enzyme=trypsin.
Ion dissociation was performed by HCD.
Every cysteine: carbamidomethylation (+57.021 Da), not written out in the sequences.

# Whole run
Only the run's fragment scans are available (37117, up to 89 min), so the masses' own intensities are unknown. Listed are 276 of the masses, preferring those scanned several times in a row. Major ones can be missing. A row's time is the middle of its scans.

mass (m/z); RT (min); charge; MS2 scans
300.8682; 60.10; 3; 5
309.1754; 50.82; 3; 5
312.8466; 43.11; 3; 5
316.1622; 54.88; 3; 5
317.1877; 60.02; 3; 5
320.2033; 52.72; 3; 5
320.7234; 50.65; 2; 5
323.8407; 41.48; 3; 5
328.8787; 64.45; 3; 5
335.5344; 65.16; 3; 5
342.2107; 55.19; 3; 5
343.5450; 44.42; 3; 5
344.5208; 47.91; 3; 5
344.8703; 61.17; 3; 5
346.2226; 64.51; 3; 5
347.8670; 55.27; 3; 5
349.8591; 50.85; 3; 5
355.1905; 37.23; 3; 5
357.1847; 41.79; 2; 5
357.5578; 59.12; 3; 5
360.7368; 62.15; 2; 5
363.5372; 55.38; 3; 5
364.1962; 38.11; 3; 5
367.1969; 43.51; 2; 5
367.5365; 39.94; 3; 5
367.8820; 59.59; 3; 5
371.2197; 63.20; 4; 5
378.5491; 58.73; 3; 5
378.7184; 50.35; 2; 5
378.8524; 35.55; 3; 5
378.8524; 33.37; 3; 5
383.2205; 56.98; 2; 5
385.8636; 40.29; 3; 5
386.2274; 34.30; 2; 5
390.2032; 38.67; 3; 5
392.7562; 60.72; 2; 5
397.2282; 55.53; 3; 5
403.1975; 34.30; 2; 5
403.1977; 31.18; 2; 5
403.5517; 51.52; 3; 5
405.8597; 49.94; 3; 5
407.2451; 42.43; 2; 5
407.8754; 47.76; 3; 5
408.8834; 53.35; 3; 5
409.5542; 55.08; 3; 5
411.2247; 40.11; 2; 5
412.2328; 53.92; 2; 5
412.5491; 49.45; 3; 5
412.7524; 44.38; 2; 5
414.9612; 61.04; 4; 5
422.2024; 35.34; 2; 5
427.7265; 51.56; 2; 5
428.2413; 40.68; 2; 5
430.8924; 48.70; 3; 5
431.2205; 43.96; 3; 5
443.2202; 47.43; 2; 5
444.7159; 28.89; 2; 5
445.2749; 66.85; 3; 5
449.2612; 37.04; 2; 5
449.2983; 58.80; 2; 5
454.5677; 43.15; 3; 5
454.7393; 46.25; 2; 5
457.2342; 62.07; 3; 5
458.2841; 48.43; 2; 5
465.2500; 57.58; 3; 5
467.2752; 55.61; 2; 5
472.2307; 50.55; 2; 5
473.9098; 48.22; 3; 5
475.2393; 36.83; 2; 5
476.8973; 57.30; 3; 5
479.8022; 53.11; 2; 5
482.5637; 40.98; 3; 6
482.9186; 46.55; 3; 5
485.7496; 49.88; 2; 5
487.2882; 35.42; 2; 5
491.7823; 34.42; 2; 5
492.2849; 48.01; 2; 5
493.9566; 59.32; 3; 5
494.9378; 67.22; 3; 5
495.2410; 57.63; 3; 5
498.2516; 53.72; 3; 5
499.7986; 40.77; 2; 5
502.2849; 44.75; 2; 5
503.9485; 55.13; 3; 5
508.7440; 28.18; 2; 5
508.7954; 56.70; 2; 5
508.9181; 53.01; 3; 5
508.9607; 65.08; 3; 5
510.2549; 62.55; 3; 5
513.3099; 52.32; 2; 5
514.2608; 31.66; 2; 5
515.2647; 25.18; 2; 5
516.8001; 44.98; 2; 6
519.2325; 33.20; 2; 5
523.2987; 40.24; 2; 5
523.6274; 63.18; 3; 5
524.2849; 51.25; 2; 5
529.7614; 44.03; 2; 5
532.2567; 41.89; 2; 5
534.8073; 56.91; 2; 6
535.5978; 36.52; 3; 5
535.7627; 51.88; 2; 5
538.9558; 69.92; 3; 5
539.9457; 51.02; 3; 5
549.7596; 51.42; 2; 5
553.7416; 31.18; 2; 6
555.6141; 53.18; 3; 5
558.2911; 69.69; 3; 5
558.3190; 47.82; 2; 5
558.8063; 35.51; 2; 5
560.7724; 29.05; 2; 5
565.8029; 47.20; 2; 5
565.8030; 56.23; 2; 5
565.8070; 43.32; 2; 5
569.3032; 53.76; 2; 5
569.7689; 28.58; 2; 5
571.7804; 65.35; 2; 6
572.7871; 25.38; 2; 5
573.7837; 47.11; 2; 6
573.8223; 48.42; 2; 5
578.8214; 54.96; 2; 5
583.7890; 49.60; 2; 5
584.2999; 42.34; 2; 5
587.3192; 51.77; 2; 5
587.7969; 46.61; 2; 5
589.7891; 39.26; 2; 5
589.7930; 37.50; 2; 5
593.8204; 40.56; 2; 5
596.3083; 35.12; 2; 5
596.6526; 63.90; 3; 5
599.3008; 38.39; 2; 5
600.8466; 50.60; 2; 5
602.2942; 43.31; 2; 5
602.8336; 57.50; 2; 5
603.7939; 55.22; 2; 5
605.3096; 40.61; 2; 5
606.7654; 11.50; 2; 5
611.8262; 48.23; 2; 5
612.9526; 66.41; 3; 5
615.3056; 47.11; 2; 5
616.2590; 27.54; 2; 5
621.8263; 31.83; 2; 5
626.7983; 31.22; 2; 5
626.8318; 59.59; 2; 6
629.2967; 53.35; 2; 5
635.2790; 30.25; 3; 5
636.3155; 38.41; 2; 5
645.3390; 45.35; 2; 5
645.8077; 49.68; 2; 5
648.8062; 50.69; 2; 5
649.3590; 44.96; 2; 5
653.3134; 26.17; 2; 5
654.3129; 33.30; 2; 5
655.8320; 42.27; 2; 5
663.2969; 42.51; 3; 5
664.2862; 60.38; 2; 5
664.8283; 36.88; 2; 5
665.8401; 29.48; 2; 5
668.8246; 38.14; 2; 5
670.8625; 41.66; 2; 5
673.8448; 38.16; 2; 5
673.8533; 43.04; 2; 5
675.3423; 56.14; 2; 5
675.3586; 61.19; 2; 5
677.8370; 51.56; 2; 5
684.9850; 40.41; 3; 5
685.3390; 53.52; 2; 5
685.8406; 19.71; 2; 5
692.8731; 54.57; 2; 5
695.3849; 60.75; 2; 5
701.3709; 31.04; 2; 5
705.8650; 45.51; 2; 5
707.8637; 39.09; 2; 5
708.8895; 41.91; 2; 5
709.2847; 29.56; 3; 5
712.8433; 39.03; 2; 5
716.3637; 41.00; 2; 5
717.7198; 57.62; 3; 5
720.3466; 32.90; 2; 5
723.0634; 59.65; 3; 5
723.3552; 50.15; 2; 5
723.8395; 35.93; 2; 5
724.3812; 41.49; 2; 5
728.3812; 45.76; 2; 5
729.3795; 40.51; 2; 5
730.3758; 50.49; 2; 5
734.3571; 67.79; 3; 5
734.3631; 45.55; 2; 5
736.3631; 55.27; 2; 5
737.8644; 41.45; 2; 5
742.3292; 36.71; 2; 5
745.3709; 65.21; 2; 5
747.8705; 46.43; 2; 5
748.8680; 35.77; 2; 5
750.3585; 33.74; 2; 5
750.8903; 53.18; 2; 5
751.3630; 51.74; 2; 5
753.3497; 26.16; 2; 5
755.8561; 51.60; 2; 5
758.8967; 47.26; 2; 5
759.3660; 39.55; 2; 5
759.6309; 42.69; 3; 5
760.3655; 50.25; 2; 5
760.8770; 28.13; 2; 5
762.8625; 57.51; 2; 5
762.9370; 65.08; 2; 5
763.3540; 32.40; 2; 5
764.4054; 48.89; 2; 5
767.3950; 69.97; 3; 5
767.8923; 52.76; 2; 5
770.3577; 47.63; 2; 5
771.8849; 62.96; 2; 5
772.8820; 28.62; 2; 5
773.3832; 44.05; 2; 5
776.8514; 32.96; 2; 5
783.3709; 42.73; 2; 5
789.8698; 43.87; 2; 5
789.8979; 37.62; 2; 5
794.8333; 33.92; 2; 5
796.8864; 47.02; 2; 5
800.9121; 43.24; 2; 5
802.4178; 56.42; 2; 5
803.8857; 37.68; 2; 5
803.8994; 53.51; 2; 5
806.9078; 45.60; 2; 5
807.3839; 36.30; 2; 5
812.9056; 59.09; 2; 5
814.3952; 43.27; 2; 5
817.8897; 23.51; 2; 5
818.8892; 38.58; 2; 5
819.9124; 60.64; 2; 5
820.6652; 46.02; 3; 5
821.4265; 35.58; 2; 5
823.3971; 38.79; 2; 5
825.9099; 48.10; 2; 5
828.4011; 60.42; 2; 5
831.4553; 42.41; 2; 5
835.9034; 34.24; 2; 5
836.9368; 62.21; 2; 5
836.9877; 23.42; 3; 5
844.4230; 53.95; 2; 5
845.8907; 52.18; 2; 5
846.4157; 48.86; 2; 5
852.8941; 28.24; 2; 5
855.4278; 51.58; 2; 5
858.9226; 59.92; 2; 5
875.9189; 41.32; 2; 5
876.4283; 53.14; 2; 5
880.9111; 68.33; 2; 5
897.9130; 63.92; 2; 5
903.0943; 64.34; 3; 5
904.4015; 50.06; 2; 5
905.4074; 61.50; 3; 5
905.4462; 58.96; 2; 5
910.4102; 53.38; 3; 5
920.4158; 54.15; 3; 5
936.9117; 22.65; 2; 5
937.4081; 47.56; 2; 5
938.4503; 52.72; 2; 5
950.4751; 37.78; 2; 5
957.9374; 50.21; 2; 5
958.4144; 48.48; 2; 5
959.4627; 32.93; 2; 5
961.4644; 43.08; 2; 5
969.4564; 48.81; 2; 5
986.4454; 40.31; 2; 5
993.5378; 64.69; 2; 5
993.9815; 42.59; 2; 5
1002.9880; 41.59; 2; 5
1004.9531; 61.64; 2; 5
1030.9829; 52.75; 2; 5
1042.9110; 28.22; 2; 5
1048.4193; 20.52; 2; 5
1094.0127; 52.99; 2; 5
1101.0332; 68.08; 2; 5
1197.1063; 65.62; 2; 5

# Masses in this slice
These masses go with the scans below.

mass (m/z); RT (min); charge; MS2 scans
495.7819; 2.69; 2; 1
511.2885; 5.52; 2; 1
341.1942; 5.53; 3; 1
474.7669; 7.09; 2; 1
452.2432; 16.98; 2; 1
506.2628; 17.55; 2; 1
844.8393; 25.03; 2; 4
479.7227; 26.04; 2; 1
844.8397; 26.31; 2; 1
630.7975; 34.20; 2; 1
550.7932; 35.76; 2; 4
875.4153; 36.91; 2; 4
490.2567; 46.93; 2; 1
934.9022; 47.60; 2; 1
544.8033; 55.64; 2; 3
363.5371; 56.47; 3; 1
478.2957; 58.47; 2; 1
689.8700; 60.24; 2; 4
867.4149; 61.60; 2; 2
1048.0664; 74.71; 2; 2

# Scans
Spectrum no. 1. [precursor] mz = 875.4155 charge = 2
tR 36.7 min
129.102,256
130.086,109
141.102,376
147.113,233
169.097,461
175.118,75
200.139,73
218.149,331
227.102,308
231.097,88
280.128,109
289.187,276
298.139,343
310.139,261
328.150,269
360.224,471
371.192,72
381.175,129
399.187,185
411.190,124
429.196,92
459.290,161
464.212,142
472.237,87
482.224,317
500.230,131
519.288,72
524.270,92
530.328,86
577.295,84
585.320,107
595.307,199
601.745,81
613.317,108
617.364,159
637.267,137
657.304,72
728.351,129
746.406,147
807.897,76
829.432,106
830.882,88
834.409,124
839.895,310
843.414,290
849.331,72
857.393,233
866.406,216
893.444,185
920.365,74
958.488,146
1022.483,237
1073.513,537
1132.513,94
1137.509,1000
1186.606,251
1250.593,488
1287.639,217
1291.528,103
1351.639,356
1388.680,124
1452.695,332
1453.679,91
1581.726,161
Call: APETTLDEM(+15.99)ESAVAAAK
Confidence in the match: secure
Annotated peaks: y(1)-H2O = 129.10 | y(1)-NH3 = 130.09 | a(2) = 141.10 | y(1) = 147.11 | b(2) = 169.10 | y(2)-H2O = 200.14 | y(2) = 218.15 | internal-PE = 227.10 | internal-ET = 231.10 | b(3)-H2O = 280.13 | y(3) = 289.19 | b(3) = 298.14 | internal-PET-H2O = 310.14 | internal-PET = 328.15 | y(4) = 360.22 | a(4) = 371.19 | b(4)-H2O = 381.18 | b(4) = 399.19 | internal-PETT = 429.20 | y(5) = 459.29 | a(5) = 472.24 | b(5)-H2O = 482.22 | b(5) = 500.23 | y(6) = 530.33 | a(6) = 585.32 | b(6)-H2O = 595.31 | b(6) = 613.32 | y(7) = 617.36 | b(7) = 728.35 | y(8) = 746.41 | y(16)-CH4SO 2+ = 807.90 | y(16)-H2O 2+ = 830.88 | y(16) 2+ = 839.90 | parent-CH4SO 2+ = 843.41 | b(8) = 857.39 | parent-H2O 2+ = 866.41 | y(9) = 893.44 | y(10)-CH4SO = 958.49 | y(10) = 1022.48 | y(11)-CH4SO = 1073.51 | y(11) = 1137.51 | y(12) = 1250.59 | y(13)-CH4SO = 1287.64 | b(12) = 1291.53 | y(13) = 1351.64 | y(14) = 1452.70 | y(15) = 1581.73

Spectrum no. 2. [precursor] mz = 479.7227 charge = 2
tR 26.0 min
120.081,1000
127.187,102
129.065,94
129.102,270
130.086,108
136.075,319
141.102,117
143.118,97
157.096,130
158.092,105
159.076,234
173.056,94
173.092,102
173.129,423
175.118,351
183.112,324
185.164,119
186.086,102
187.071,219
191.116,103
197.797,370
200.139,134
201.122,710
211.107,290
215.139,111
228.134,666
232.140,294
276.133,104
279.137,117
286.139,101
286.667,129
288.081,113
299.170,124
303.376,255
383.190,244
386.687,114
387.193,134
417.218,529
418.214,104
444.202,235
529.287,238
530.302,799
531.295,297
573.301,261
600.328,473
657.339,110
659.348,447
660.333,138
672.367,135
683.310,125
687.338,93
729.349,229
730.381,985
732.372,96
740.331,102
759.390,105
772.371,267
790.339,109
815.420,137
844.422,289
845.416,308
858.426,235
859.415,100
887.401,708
Call: no confident match

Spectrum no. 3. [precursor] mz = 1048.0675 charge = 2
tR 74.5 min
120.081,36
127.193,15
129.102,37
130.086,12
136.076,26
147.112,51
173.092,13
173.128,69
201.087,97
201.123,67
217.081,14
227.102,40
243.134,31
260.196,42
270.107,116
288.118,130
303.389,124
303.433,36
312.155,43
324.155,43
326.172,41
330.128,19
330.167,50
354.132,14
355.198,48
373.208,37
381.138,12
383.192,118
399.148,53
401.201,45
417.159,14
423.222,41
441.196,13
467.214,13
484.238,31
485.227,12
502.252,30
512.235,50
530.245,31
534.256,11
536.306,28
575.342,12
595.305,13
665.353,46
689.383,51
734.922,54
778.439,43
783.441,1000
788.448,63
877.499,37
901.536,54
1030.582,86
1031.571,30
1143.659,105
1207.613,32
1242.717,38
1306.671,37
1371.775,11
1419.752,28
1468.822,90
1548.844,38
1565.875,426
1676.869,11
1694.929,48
Call: AESIEPPEVLEIVNSEVLK
Confidence in the match: secure
Annotated peaks: y(1)-H2O = 129.10 | y(1)-NH3 = 130.09 | y(1) = 147.11 | a(2) = 173.09 | internal-SI-CO = 173.13 | b(2) = 201.09 | internal-SI = 201.12 | internal-ES = 217.08 | internal-EP = 227.10 | internal-IE = 243.13 | y(2) = 260.20 | b(3)-H2O = 270.11 | b(3) = 288.12 | internal-ESI-H2O = 312.16 | internal-EPP = 324.16 | internal-PEV = 326.17 | internal-ESI = 330.17 | a(4) = 373.21 | b(4)-H2O = 383.19 | b(4) = 401.20 | internal-PPEV = 423.22 | a(5) = 502.25 | b(5)-H2O = 512.24 | b(5) = 530.25 | internal-PPEVL = 536.31 | y(5) = 575.34 | internal-PPEVLE = 665.35 | y(6) = 689.38 | y(13) 2+ = 734.92 | y(14) 2+ = 783.44 | y(7) = 788.45 | y(8) = 901.54 | y(9) = 1030.58 | y(10) = 1143.66 | y(11) = 1242.72 | y(12) = 1371.78 | y(13) = 1468.82 | y(14)-NH3 = 1548.84 | y(14) = 1565.88 | y(15) = 1694.93

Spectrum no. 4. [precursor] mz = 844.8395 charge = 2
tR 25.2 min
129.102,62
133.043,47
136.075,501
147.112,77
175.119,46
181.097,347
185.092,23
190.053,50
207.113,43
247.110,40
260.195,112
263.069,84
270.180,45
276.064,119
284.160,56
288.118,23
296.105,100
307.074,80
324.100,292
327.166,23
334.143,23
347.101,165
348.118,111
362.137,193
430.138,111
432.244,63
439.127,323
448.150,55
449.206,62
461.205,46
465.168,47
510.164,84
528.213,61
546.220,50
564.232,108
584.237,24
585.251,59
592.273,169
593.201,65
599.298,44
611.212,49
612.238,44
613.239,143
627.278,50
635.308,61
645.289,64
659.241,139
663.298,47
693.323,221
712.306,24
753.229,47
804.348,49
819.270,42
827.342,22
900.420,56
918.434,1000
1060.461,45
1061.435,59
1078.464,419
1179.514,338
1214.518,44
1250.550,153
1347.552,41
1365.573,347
Call: YCDATCPQTCGDLK
Confidence in the match: secure
Annotated peaks: y(1)-H2O = 129.10 | C(cam) immonium = 133.04 | Y immonium = 136.08 | y(1) = 147.11 | y(2) = 260.20 | internal-CD = 276.06 | internal-DAT = 288.12 | a(2) = 296.11 | b(2) = 324.10 | internal-PQT = 327.17 | internal-CDA = 347.10 | y(4) = 432.24 | b(3) = 439.13 | internal-CDAT = 448.15 | b(4) = 510.16 | y(5) = 592.27 | b(5)-H2O = 593.20 | b(5) = 611.21 | internal-PQTCGD = 659.24 | y(6) = 693.32 | b(6)-H2O = 753.23 | y(7)-NH3 = 804.35 | y(8)-H2O = 900.42 | y(8) = 918.43 | y(9)-H2O = 1060.46 | y(9)-NH3 = 1061.44 | y(9) = 1078.46 | y(10) = 1179.51 | y(11) = 1250.55 | y(12)-H2O = 1347.55 | y(12) = 1365.57

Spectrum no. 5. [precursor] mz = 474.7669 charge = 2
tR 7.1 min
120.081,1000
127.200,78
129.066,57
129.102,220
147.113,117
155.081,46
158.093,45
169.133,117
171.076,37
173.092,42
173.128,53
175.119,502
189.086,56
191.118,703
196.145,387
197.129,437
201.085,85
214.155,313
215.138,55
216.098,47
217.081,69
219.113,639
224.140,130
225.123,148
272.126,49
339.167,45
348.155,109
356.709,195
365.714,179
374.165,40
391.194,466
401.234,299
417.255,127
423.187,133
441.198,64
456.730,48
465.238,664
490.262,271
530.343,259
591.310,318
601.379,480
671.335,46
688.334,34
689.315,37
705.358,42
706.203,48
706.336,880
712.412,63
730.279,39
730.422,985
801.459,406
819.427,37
Call: FAEALNKR
Confidence in the match: secure
Annotated peaks: F immonium = 120.08 | y(1)-NH3 = 158.09 | internal-AE-CO = 173.09 | y(1) = 175.12 | a(2) = 191.12 | internal-AE = 201.09 | b(2) = 219.11 | internal-AEA = 272.13 | b(3) = 348.16 | y(6)-H2O 2+ = 356.71 | y(6) 2+ = 365.71 | y(7) 2+ = 401.23 | y(3) = 417.26 | y(4) = 530.34 | y(5) = 601.38 | y(6)-H2O = 712.41 | y(6) = 730.42 | y(7) = 801.46

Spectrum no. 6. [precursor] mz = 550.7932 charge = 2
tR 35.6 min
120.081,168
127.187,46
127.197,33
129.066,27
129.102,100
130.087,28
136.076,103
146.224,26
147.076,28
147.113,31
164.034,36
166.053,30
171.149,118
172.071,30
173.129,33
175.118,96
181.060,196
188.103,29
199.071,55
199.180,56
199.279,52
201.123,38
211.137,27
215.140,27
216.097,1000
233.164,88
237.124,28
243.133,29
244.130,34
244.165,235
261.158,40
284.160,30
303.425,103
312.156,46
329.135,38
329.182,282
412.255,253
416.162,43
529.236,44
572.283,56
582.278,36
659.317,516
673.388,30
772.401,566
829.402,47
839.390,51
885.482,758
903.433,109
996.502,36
Call: SQLISCPAPK
Confidence in the match: secure
Annotated peaks: y(1)-H2O = 129.10 | y(1)-NH3 = 130.09 | y(1) = 147.11 | internal-IS-CO = 173.13 | a(2) = 188.10 | b(2)-NH3 = 199.07 | internal-IS = 201.12 | b(2) = 216.10 | y(2) = 244.17 | b(3)-NH3 = 312.16 | b(3) = 329.18 | y(4) = 412.26 | internal-SCPA = 416.16 | y(5) = 572.28 | y(6) = 659.32 | y(7) = 772.40 | y(8) = 885.48

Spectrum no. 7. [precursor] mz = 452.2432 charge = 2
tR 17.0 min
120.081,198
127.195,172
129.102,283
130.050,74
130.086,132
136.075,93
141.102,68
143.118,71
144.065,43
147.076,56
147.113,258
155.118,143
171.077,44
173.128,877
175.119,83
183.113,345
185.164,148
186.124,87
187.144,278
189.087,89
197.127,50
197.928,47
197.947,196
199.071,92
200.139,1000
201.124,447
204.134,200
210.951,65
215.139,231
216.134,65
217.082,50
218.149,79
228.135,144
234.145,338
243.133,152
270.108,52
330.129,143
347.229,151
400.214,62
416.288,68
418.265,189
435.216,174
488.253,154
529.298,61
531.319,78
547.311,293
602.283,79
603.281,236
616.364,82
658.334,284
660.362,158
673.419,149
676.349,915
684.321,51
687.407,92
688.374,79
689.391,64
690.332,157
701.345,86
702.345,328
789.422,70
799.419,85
Call: NLEEALSK
Confidence in the match: secure
Annotated peaks: y(1)-H2O = 129.10 | y(1)-NH3 = 130.09 | y(1) = 147.11 | a(2) = 200.14 | y(4)-NH3 2+ = 201.12 | y(2)-H2O = 216.13 | b(2) = 228.14 | y(2) = 234.15 | internal-EEA = 330.13 | y(3) = 347.23 | y(4) = 418.27 | y(5)-H2O = 529.30 | y(5) = 547.31 | y(6)-H2O = 658.33 | y(6) = 676.35

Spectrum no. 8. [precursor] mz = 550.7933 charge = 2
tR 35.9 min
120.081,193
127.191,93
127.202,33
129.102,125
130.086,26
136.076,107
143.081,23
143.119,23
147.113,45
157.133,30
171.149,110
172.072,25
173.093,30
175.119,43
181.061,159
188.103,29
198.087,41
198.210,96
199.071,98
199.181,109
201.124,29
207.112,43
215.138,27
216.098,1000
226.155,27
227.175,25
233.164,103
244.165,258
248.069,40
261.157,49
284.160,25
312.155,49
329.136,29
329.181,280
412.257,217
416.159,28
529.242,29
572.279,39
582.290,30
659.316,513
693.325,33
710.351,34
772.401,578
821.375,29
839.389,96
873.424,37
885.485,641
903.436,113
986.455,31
Same precursor as scan 6 and at about the same time. The peaks in common include scan 6's b(2), b(3), y(1), y(2), y(4), y(6), y(7) and y(8).
Call: SQLISCPAPK
Confidence in the match: secure
Annotated peaks: y(1)-H2O = 129.10 | y(1)-NH3 = 130.09 | y(1) = 147.11 | a(2) = 188.10 | b(2)-H2O = 198.09 | b(2)-NH3 = 199.07 | internal-LI-CO = 199.18 | internal-IS = 201.12 | b(2) = 216.10 | y(2)-H2O = 226.16 | internal-LI = 227.18 | y(2) = 244.17 | internal-SC = 248.07 | b(3)-NH3 = 312.16 | b(3) = 329.18 | y(4) = 412.26 | internal-SCPA = 416.16 | y(6) = 659.32 | y(7) = 772.40 | y(8) = 885.49

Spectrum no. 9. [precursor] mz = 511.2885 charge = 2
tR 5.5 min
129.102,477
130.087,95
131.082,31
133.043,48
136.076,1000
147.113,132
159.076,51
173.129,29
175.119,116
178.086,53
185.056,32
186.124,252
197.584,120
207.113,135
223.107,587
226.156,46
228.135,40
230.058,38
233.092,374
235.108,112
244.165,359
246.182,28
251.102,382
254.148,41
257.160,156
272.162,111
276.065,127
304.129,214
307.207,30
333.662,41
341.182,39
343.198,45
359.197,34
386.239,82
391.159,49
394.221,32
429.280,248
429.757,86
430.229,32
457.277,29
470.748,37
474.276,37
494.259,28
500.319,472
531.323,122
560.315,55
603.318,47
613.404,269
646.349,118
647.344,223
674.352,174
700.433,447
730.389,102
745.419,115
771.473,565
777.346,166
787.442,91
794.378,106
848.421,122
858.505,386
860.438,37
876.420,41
Call: YSASLAGKPK
Confidence in the match: secure
Annotated peaks: y(1)-H2O = 129.10 | y(1)-NH3 = 130.09 | internal-SA-CO = 131.08 | Y immonium = 136.08 | y(1) = 147.11 | internal-SA = 159.08 | internal-GK = 186.12 | a(2) = 223.11 | y(2)-H2O = 226.16 | b(2)-H2O = 233.09 | y(2) = 244.17 | b(2) = 251.10 | internal-ASL-H2O = 254.15 | internal-AGK = 257.16 | internal-ASL = 272.16 | b(3)-H2O = 304.13 | y(6) 2+ = 307.21 | internal-ASLA = 343.20 | y(8) 2+ = 386.24 | b(4)-H2O = 391.16 | y(4) = 429.28 | y(9) 2+ = 429.76 | y(5) = 500.32 | y(6) = 613.40 | y(7) = 700.43 | y(8) = 771.47 | y(9) = 858.51

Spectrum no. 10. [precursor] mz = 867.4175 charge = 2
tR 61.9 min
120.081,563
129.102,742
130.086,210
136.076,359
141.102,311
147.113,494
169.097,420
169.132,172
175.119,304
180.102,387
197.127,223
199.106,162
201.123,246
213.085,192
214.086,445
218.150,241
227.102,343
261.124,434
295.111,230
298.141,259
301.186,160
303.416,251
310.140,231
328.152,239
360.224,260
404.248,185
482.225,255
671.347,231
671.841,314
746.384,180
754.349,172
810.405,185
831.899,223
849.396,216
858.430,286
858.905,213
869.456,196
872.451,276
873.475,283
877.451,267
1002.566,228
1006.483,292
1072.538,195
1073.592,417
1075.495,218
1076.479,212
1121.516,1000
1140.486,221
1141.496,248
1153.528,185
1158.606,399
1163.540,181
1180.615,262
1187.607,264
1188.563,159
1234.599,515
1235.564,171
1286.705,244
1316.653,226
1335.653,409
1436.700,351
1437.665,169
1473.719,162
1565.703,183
Relative to scan 1, the neutral mass is about 16.00 Da lighter. The peaks in common include that scan's b(2), b(3), y(1), y(2) and y(4). Moved by the same mass: scan 1's y(9) to 877.45, y(10) to 1006.48, y(11) to 1121.52, y(12) to 1234.60, y(13) to 1335.65.
Call: APETTLDEMESAVAAAK
Confidence in the match: secure
Annotated peaks: y(1)-H2O = 129.10 | y(1)-NH3 = 130.09 | a(2) = 141.10 | y(1) = 147.11 | b(2) = 169.10 | y(2)-NH3 = 201.12 | y(2) = 218.15 | b(3) = 298.14 | internal-PET-H2O = 310.14 | internal-PET = 328.15 | y(4) = 360.22 | b(5)-H2O = 482.23 | y(16) 2+ = 831.90 | parent-NH3 2+ = 858.91 | y(9) = 877.45 | y(10) = 1006.48 | y(11) = 1121.52 | y(12) = 1234.60 | y(13) = 1335.65 | y(14) = 1436.70

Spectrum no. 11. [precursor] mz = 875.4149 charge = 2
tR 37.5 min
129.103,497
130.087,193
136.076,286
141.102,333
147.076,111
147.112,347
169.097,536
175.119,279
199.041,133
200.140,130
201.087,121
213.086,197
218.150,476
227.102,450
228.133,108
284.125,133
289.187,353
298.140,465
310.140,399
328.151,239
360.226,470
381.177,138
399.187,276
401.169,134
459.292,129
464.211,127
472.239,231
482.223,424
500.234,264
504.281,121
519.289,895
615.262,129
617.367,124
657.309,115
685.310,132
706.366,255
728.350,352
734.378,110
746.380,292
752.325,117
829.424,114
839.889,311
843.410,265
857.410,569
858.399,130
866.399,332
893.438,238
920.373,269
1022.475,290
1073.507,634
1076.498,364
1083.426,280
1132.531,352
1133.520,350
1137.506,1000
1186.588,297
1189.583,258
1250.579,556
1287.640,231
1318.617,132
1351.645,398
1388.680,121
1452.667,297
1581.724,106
The same precursor as scan 1. Recurring here: scan 1's y(7), y(9), y(10), y(11), y(12), y(13), y(15) and y(16) 2+.
Call: APETTLDEM(+15.99)ESAVAAAK
Confidence in the match: secure
Annotated peaks: y(1)-H2O = 129.10 | y(1)-NH3 = 130.09 | a(2) = 141.10 | y(1) = 147.11 | b(2) = 169.10 | y(2)-H2O = 200.14 | y(2) = 218.15 | internal-PE = 227.10 | y(3) = 289.19 | b(3) = 298.14 | internal-PET-H2O = 310.14 | internal-PET = 328.15 | y(4) = 360.23 | b(4)-H2O = 381.18 | b(4) = 399.19 | y(5) = 459.29 | a(5) = 472.24 | b(5)-H2O = 482.22 | b(5) = 500.23 | y(7) = 617.37 | internal-PETTLD = 657.31 | b(7) = 728.35 | y(16) 2+ = 839.89 | parent-CH4SO 2+ = 843.41 | parent-H2O 2+ = 866.40 | y(9) = 893.44 | y(10) = 1022.48 | y(11)-CH4SO = 1073.51 | y(11) = 1137.51 | y(12)-CH4SO = 1186.59 | y(12) = 1250.58 | y(13)-CH4SO = 1287.64 | y(13) = 1351.65 | y(14)-CH4SO = 1388.68 | y(15) = 1581.72

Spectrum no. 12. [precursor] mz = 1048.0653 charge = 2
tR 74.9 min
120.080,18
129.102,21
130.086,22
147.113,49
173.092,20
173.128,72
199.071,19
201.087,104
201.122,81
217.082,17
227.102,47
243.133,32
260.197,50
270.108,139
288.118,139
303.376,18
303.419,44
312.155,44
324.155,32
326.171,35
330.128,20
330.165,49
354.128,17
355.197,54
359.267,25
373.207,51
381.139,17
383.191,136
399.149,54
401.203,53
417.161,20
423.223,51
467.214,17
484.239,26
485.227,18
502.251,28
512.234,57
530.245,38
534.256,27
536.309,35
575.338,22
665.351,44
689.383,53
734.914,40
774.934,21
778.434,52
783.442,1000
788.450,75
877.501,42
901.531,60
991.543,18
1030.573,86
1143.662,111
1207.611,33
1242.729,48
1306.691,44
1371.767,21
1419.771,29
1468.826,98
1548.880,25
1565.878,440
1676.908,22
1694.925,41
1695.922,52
The same precursor as scan 3 and at about the same time. The peaks in common include that scan's y(10), y(11), y(12), y(13), y(13) 2+, y(14), y(14) 2+ and y(15).
Call: AESIEPPEVLEIVNSEVLK
Confidence in the match: secure
Annotated peaks: y(1)-H2O = 129.10 | y(1)-NH3 = 130.09 | y(1) = 147.11 | a(2) = 173.09 | internal-SI-CO = 173.13 | internal-ES-H2O = 199.07 | b(2) = 201.09 | internal-SI = 201.12 | internal-ES = 217.08 | internal-EP = 227.10 | internal-IE = 243.13 | y(2) = 260.20 | b(3)-H2O = 270.11 | b(3) = 288.12 | internal-ESI-H2O = 312.16 | internal-EPP = 324.16 | internal-PEV = 326.17 | internal-ESI = 330.17 | y(3) = 359.27 | a(4) = 373.21 | b(4)-H2O = 383.19 | b(4) = 401.20 | internal-PPEV = 423.22 | a(5) = 502.25 | b(5)-H2O = 512.23 | b(5) = 530.25 | internal-PPEVL = 536.31 | y(5) = 575.34 | internal-PPEVLE = 665.35 | y(6) = 689.38 | y(13) 2+ = 734.91 | y(14)-NH3 2+ = 774.93 | y(14) 2+ = 783.44 | y(7) = 788.45 | y(8) = 901.53 | y(9) = 1030.57 | y(10) = 1143.66 | y(11) = 1242.73 | y(12) = 1371.77 | y(13) = 1468.83 | y(14) = 1565.88 | y(15)-H2O = 1676.91 | y(15) = 1694.93 | y(15) iso1 = 1695.92

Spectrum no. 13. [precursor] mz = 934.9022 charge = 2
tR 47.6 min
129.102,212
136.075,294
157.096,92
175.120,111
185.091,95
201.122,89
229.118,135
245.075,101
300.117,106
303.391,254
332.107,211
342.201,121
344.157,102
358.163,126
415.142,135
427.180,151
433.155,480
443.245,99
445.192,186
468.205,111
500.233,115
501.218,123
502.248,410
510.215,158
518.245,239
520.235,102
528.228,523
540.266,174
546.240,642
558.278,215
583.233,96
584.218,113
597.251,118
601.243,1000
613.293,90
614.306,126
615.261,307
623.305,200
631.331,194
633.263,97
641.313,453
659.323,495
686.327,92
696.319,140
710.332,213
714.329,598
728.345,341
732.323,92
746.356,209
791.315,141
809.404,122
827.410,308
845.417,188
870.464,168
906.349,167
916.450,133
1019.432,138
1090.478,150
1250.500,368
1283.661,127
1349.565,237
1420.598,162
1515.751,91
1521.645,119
Call: SPYTAVCAIDCEPEEK
Confidence in the match: secure
Annotated peaks: y(1)-H2O = 129.10 | Y immonium = 136.08 | a(2) = 157.10 | b(2) = 185.09 | y(8)-H2O 2+ = 501.22 | y(4) = 502.25 | y(8) 2+ = 510.22 | b(5) = 520.24 | y(6) = 791.32 | y(7) = 906.35 | y(8) = 1019.43 | y(9) = 1090.48 | y(10) = 1250.50 | y(11) = 1349.57 | y(12) = 1420.60 | y(13) = 1521.65

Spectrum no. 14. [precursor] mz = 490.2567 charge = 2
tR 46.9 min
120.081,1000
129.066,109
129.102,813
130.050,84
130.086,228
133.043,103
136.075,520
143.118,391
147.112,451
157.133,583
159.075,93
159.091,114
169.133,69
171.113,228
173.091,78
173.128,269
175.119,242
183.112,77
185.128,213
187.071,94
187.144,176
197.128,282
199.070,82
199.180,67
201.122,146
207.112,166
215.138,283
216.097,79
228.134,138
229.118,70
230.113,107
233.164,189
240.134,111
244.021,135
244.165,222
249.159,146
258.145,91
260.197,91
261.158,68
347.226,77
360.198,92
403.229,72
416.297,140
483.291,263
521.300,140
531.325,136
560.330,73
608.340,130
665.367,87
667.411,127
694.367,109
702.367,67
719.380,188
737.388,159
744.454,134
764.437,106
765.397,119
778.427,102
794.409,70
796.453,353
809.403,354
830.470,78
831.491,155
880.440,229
Call: VADAFESIK
Confidence in the match: secure
Annotated peaks: F immonium = 120.08 | y(1)-H2O = 129.10 | y(1)-NH3 = 130.09 | a(2) = 143.12 | y(1) = 147.11 | b(2) = 171.11 | a(3) = 258.15 | y(2) = 260.20 | y(3) = 347.23 | y(7) = 809.40 | y(8) = 880.44

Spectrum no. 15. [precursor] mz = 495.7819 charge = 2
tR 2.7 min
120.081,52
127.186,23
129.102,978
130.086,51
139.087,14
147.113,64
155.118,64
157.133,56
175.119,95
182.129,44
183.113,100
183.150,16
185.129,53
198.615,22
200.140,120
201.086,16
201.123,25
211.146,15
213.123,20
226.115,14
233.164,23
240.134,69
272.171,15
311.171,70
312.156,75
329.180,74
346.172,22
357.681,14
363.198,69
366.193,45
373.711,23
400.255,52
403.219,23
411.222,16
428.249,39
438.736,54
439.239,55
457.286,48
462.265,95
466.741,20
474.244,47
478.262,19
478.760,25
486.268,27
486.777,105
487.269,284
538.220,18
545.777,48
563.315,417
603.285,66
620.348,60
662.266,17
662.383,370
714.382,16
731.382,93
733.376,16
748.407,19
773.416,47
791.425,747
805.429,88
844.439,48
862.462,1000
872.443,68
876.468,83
Call: KAEVTVTSR
Confidence in the match: secure
Annotated peaks: y(1) = 175.12 | b(2)-H2O = 182.13 | b(2)-NH3 = 183.11 | b(2) = 200.14 | internal-AE = 201.09 | internal-VT = 201.12 | b(3)-H2O = 311.17 | b(3)-NH3 = 312.16 | b(3) = 329.18 | y(3)-NH3 = 346.17 | y(3) = 363.20 | a(4) = 400.26 | b(4)-NH3 = 411.22 | b(4) = 428.25 | y(4) = 462.27 | parent-H2O 2+ = 486.78 | parent-NH3 2+ = 487.27 | y(5) = 563.32 | y(6) = 662.38 | y(7)-H2O = 773.42 | y(7) = 791.43 | y(8) = 862.46

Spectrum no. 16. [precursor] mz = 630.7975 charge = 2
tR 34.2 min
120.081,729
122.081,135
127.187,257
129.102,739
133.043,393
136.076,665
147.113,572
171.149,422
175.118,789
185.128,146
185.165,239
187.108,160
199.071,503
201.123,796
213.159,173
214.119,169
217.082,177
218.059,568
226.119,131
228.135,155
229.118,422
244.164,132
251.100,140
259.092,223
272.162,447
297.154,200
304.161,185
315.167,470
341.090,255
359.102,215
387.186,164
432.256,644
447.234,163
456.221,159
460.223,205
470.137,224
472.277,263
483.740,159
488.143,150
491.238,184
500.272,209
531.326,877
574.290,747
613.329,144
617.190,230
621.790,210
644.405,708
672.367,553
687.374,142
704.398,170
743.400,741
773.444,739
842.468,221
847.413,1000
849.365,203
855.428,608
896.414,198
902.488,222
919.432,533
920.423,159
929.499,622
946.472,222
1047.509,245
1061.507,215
Call: no peptide assigned

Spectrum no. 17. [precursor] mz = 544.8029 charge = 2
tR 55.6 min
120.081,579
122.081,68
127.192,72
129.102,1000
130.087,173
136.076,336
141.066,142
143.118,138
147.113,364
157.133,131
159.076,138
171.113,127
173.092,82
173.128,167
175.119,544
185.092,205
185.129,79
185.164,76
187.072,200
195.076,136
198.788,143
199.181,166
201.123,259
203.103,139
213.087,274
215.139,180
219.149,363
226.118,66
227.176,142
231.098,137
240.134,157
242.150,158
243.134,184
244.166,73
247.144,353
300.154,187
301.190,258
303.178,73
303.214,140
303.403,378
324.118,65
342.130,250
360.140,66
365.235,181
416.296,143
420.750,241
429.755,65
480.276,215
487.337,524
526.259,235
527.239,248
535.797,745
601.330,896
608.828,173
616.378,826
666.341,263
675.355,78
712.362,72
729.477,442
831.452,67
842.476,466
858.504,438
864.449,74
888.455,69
Call: ETELEALKR
Confidence in the match: secure
Annotated peaks: y(1) = 175.12 | a(2) = 203.10 | b(2)-H2O = 213.09 | b(2) = 231.10 | y(2) = 303.21 | b(3)-H2O = 342.13 | b(3) = 360.14 | y(6) 2+ = 365.24 | y(3) = 416.30 | y(7)-H2O 2+ = 420.75 | y(7) 2+ = 429.76 | y(8) 2+ = 480.28 | y(4) = 487.34 | parent-H2O 2+ = 535.80 | y(5) = 616.38 | y(7) = 858.50

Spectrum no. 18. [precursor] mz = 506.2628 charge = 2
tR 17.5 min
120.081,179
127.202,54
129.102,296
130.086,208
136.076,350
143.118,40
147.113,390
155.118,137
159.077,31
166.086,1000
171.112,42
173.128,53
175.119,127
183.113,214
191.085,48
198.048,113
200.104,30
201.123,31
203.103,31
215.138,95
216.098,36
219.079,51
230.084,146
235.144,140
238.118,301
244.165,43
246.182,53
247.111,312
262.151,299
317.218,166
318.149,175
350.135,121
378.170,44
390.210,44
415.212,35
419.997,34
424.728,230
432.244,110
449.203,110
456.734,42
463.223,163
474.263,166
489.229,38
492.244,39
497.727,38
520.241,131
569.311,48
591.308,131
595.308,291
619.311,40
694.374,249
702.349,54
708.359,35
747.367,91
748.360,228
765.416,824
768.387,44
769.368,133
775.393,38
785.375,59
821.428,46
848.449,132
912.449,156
Call: VM(+15.99)AVYDAVK
Confidence in the match: secure
Annotated peaks: y(1)-H2O = 129.10 | y(1)-NH3 = 130.09 | Y immonium = 136.08 | y(1) = 147.11 | b(2)-CH4SO = 183.11 | y(2) = 246.18 | b(2) = 247.11 | y(3) = 317.22 | b(3) = 318.15 | internal-YDA = 350.14 | y(4)-NH3 = 415.21 | y(8)-CH4SO 2+ = 424.73 | y(4) = 432.24 | internal-AVYD = 449.20 | y(8) 2+ = 456.73 | parent-CH4SO 2+ = 474.26 | y(5) = 595.31 | y(6) = 694.37 | b(7)-CH4SO = 702.35 | y(7) = 765.42 | y(8)-CH4SO = 848.45 | y(8) = 912.45

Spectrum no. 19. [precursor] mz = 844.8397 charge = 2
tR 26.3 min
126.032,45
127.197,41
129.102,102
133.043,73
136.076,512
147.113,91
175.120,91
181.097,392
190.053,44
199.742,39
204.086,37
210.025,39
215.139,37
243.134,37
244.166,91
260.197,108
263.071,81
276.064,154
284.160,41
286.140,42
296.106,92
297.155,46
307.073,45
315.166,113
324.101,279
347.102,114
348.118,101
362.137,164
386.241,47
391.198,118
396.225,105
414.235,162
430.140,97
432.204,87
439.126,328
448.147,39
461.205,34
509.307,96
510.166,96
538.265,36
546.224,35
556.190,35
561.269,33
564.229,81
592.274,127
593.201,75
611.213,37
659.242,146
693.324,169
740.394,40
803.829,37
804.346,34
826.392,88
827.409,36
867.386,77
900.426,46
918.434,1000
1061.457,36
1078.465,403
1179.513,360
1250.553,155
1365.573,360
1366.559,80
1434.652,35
The same precursor as scan 4. Recurring here: that scan's y(2), y(5), y(6), y(8), y(9), y(10), y(11) and y(12).
Call: YCDATCPQTCGDLK
Confidence in the match: secure
Annotated peaks: y(1)-H2O = 129.10 | C(cam) immonium = 133.04 | Y immonium = 136.08 | y(1) = 147.11 | y(2) = 260.20 | internal-CD = 276.06 | internal-GDL = 286.14 | a(2) = 296.11 | b(2) = 324.10 | internal-CDA = 347.10 | y(4)-H2O = 414.24 | b(3) = 439.13 | internal-CDAT = 448.15 | b(4) = 510.17 | y(5) = 592.27 | b(5)-H2O = 593.20 | b(5) = 611.21 | internal-PQTCGD = 659.24 | y(6) = 693.32 | y(8)-H2O = 900.43 | y(8) = 918.43 | y(9) = 1078.47 | y(10) = 1179.51 | y(11) = 1250.55 | y(12) = 1365.57

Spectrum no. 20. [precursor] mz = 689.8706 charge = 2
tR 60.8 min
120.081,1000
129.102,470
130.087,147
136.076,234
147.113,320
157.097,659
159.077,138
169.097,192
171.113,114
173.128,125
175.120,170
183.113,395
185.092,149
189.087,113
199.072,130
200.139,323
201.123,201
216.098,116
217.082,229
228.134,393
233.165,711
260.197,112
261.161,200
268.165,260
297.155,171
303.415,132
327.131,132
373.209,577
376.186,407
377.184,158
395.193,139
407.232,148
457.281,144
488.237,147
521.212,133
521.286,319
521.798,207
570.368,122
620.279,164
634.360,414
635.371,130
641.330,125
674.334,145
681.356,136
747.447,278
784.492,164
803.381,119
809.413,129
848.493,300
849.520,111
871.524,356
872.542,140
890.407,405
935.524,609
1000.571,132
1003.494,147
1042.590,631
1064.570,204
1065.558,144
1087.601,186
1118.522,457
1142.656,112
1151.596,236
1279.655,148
Call: VGASESTLLNM(+15.99)LK
Confidence in the match: probable
Annotated peaks: a(2) = 129.10 | y(1)-NH3 = 130.09 | y(1) = 147.11 | b(2) = 157.10 | a(3) = 200.14 | internal-GAS = 216.10 | b(3) = 228.13 | y(2) = 260.20 | b(4)-H2O = 297.16 | y(3) = 407.23 | y(4)-CH4SO = 457.28 | y(5) = 634.36 | parent-NH3 2+ = 681.36 | y(6) = 747.45 | y(7)-CH4SO = 784.49 | y(7) = 848.49 | y(8)-CH4SO = 871.52 | y(8) = 935.52 | y(9)-CH4SO = 1000.57 | y(9) = 1064.57 | y(10)-CH4SO = 1087.60 | y(10) = 1151.60 | y(12) = 1279.66

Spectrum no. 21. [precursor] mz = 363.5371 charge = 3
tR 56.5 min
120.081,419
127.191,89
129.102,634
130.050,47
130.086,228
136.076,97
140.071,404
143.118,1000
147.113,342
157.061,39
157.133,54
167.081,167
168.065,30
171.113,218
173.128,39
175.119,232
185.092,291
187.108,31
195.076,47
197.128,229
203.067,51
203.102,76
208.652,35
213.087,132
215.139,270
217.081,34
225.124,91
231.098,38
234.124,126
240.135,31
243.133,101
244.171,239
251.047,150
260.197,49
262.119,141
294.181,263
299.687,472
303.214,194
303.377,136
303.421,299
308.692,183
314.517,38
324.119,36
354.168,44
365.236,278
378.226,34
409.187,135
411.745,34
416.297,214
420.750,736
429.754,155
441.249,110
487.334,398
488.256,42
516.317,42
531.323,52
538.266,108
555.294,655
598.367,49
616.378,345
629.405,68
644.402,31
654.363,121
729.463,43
Same neutral mass as scan 17, at another charge. The peaks in common include scan 17's b(2), y(1), y(2), y(3), y(4), y(5), y(6) 2+ and y(7) 2+.
Call: ETELEALKR
Confidence in the match: secure
Annotated peaks: y(1) = 175.12 | a(2) = 203.10 | y(3) 2+ = 208.65 | b(2)-H2O = 213.09 | b(2) = 231.10 | y(4) 2+ = 244.17 | y(5)-H2O 2+ = 299.69 | y(2) = 303.21 | y(5) 2+ = 308.69 | y(6) 2+ = 365.24 | y(3) = 416.30 | y(7)-H2O 2+ = 420.75 | y(7) 2+ = 429.75 | y(4) = 487.33 | y(5)-H2O = 598.37 | y(5) = 616.38 | y(6) = 729.46

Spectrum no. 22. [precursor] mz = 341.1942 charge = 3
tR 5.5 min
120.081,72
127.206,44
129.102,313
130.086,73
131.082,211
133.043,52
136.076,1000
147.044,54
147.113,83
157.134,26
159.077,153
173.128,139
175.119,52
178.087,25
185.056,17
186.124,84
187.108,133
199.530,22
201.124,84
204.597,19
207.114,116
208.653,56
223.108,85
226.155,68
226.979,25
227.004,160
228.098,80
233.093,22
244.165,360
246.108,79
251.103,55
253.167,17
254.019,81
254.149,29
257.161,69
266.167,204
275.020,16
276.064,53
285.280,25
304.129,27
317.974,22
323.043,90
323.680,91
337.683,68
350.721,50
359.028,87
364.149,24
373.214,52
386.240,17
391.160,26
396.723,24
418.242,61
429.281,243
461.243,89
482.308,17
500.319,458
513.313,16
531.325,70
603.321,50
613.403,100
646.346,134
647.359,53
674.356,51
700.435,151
The same neutral mass as scan 9, in a different charge state and at about the same time. Shared peaks include scan 9's b(2), y(1), y(2), y(4), y(5), y(6), y(7) and y(8) 2+.
Call: YSASLAGKPK
Confidence in the match: secure
Annotated peaks: y(1)-H2O = 129.10 | y(1)-NH3 = 130.09 | internal-SA-CO = 131.08 | Y immonium = 136.08 | y(1) = 147.11 | internal-SA = 159.08 | internal-SL-CO = 173.13 | internal-GK = 186.12 | internal-SL = 201.12 | a(2) = 223.11 | y(2)-H2O = 226.16 | internal-SAS-H2O = 228.10 | b(2)-H2O = 233.09 | y(2) = 244.17 | internal-SAS = 246.11 | b(2) = 251.10 | internal-AGK = 257.16 | b(3)-H2O = 304.13 | y(7) 2+ = 350.72 | y(8) 2+ = 386.24 | b(4)-H2O = 391.16 | y(4) = 429.28 | y(5) = 500.32 | y(6) = 613.40 | y(7) = 700.44

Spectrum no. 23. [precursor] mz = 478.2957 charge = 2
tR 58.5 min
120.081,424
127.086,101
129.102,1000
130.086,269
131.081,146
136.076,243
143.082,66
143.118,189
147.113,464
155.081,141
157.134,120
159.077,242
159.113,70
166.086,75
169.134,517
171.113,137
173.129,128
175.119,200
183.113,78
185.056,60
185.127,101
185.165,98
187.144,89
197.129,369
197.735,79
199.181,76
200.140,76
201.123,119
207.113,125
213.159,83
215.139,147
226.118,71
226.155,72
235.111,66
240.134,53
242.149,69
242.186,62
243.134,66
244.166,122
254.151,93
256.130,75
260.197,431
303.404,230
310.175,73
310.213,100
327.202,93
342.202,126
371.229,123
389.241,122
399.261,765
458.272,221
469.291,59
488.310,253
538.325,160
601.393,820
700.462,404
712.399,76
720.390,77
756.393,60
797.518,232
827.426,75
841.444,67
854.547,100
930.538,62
Call: TGPVIVELK
Confidence in the match: secure
Annotated peaks: y(1)-H2O = 129.10 | y(1)-NH3 = 130.09 | a(2) = 131.08 | y(1) = 147.11 | b(2) = 159.08 | y(2)-H2O = 242.19 | internal-GPV = 254.15 | b(3) = 256.13 | y(2) = 260.20 | internal-PVI = 310.21 | internal-IVE = 342.20 | y(3)-H2O = 371.23 | y(3) = 389.24 | y(7) 2+ = 399.26 | parent-H2O 2+ = 469.29 | y(4) = 488.31 | internal-PVIVE = 538.33 | y(5) = 601.39 | y(6) = 700.46 | y(7) = 797.52

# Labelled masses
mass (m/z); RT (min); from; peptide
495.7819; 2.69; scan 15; KAEVTVTSR
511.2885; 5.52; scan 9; YSASLAGKPK
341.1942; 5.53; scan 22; YSASLAGKPK
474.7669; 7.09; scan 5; FAEALNKR
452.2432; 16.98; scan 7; NLEEALSK
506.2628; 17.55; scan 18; VM(+15.99)AVYDAVK
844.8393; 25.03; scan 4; YCDATCPQTCGDLK
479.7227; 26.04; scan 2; unknown
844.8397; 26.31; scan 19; YCDATCPQTCGDLK
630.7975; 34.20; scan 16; unknown
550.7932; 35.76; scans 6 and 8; SQLISCPAPK
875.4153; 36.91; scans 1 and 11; APETTLDEM(+15.99)ESAVAAAK
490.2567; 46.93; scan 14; VADAFESIK
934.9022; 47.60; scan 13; SPYTAVCAIDCEPEEK
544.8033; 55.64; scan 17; ETELEALKR
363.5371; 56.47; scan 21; ETELEALKR
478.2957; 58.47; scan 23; TGPVIVELK
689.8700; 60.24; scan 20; VGASESTLLNM(+15.99)LK
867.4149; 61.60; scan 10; APETTLDEMESAVAAAK
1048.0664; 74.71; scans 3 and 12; AESIEPPEVLEIVNSEVLK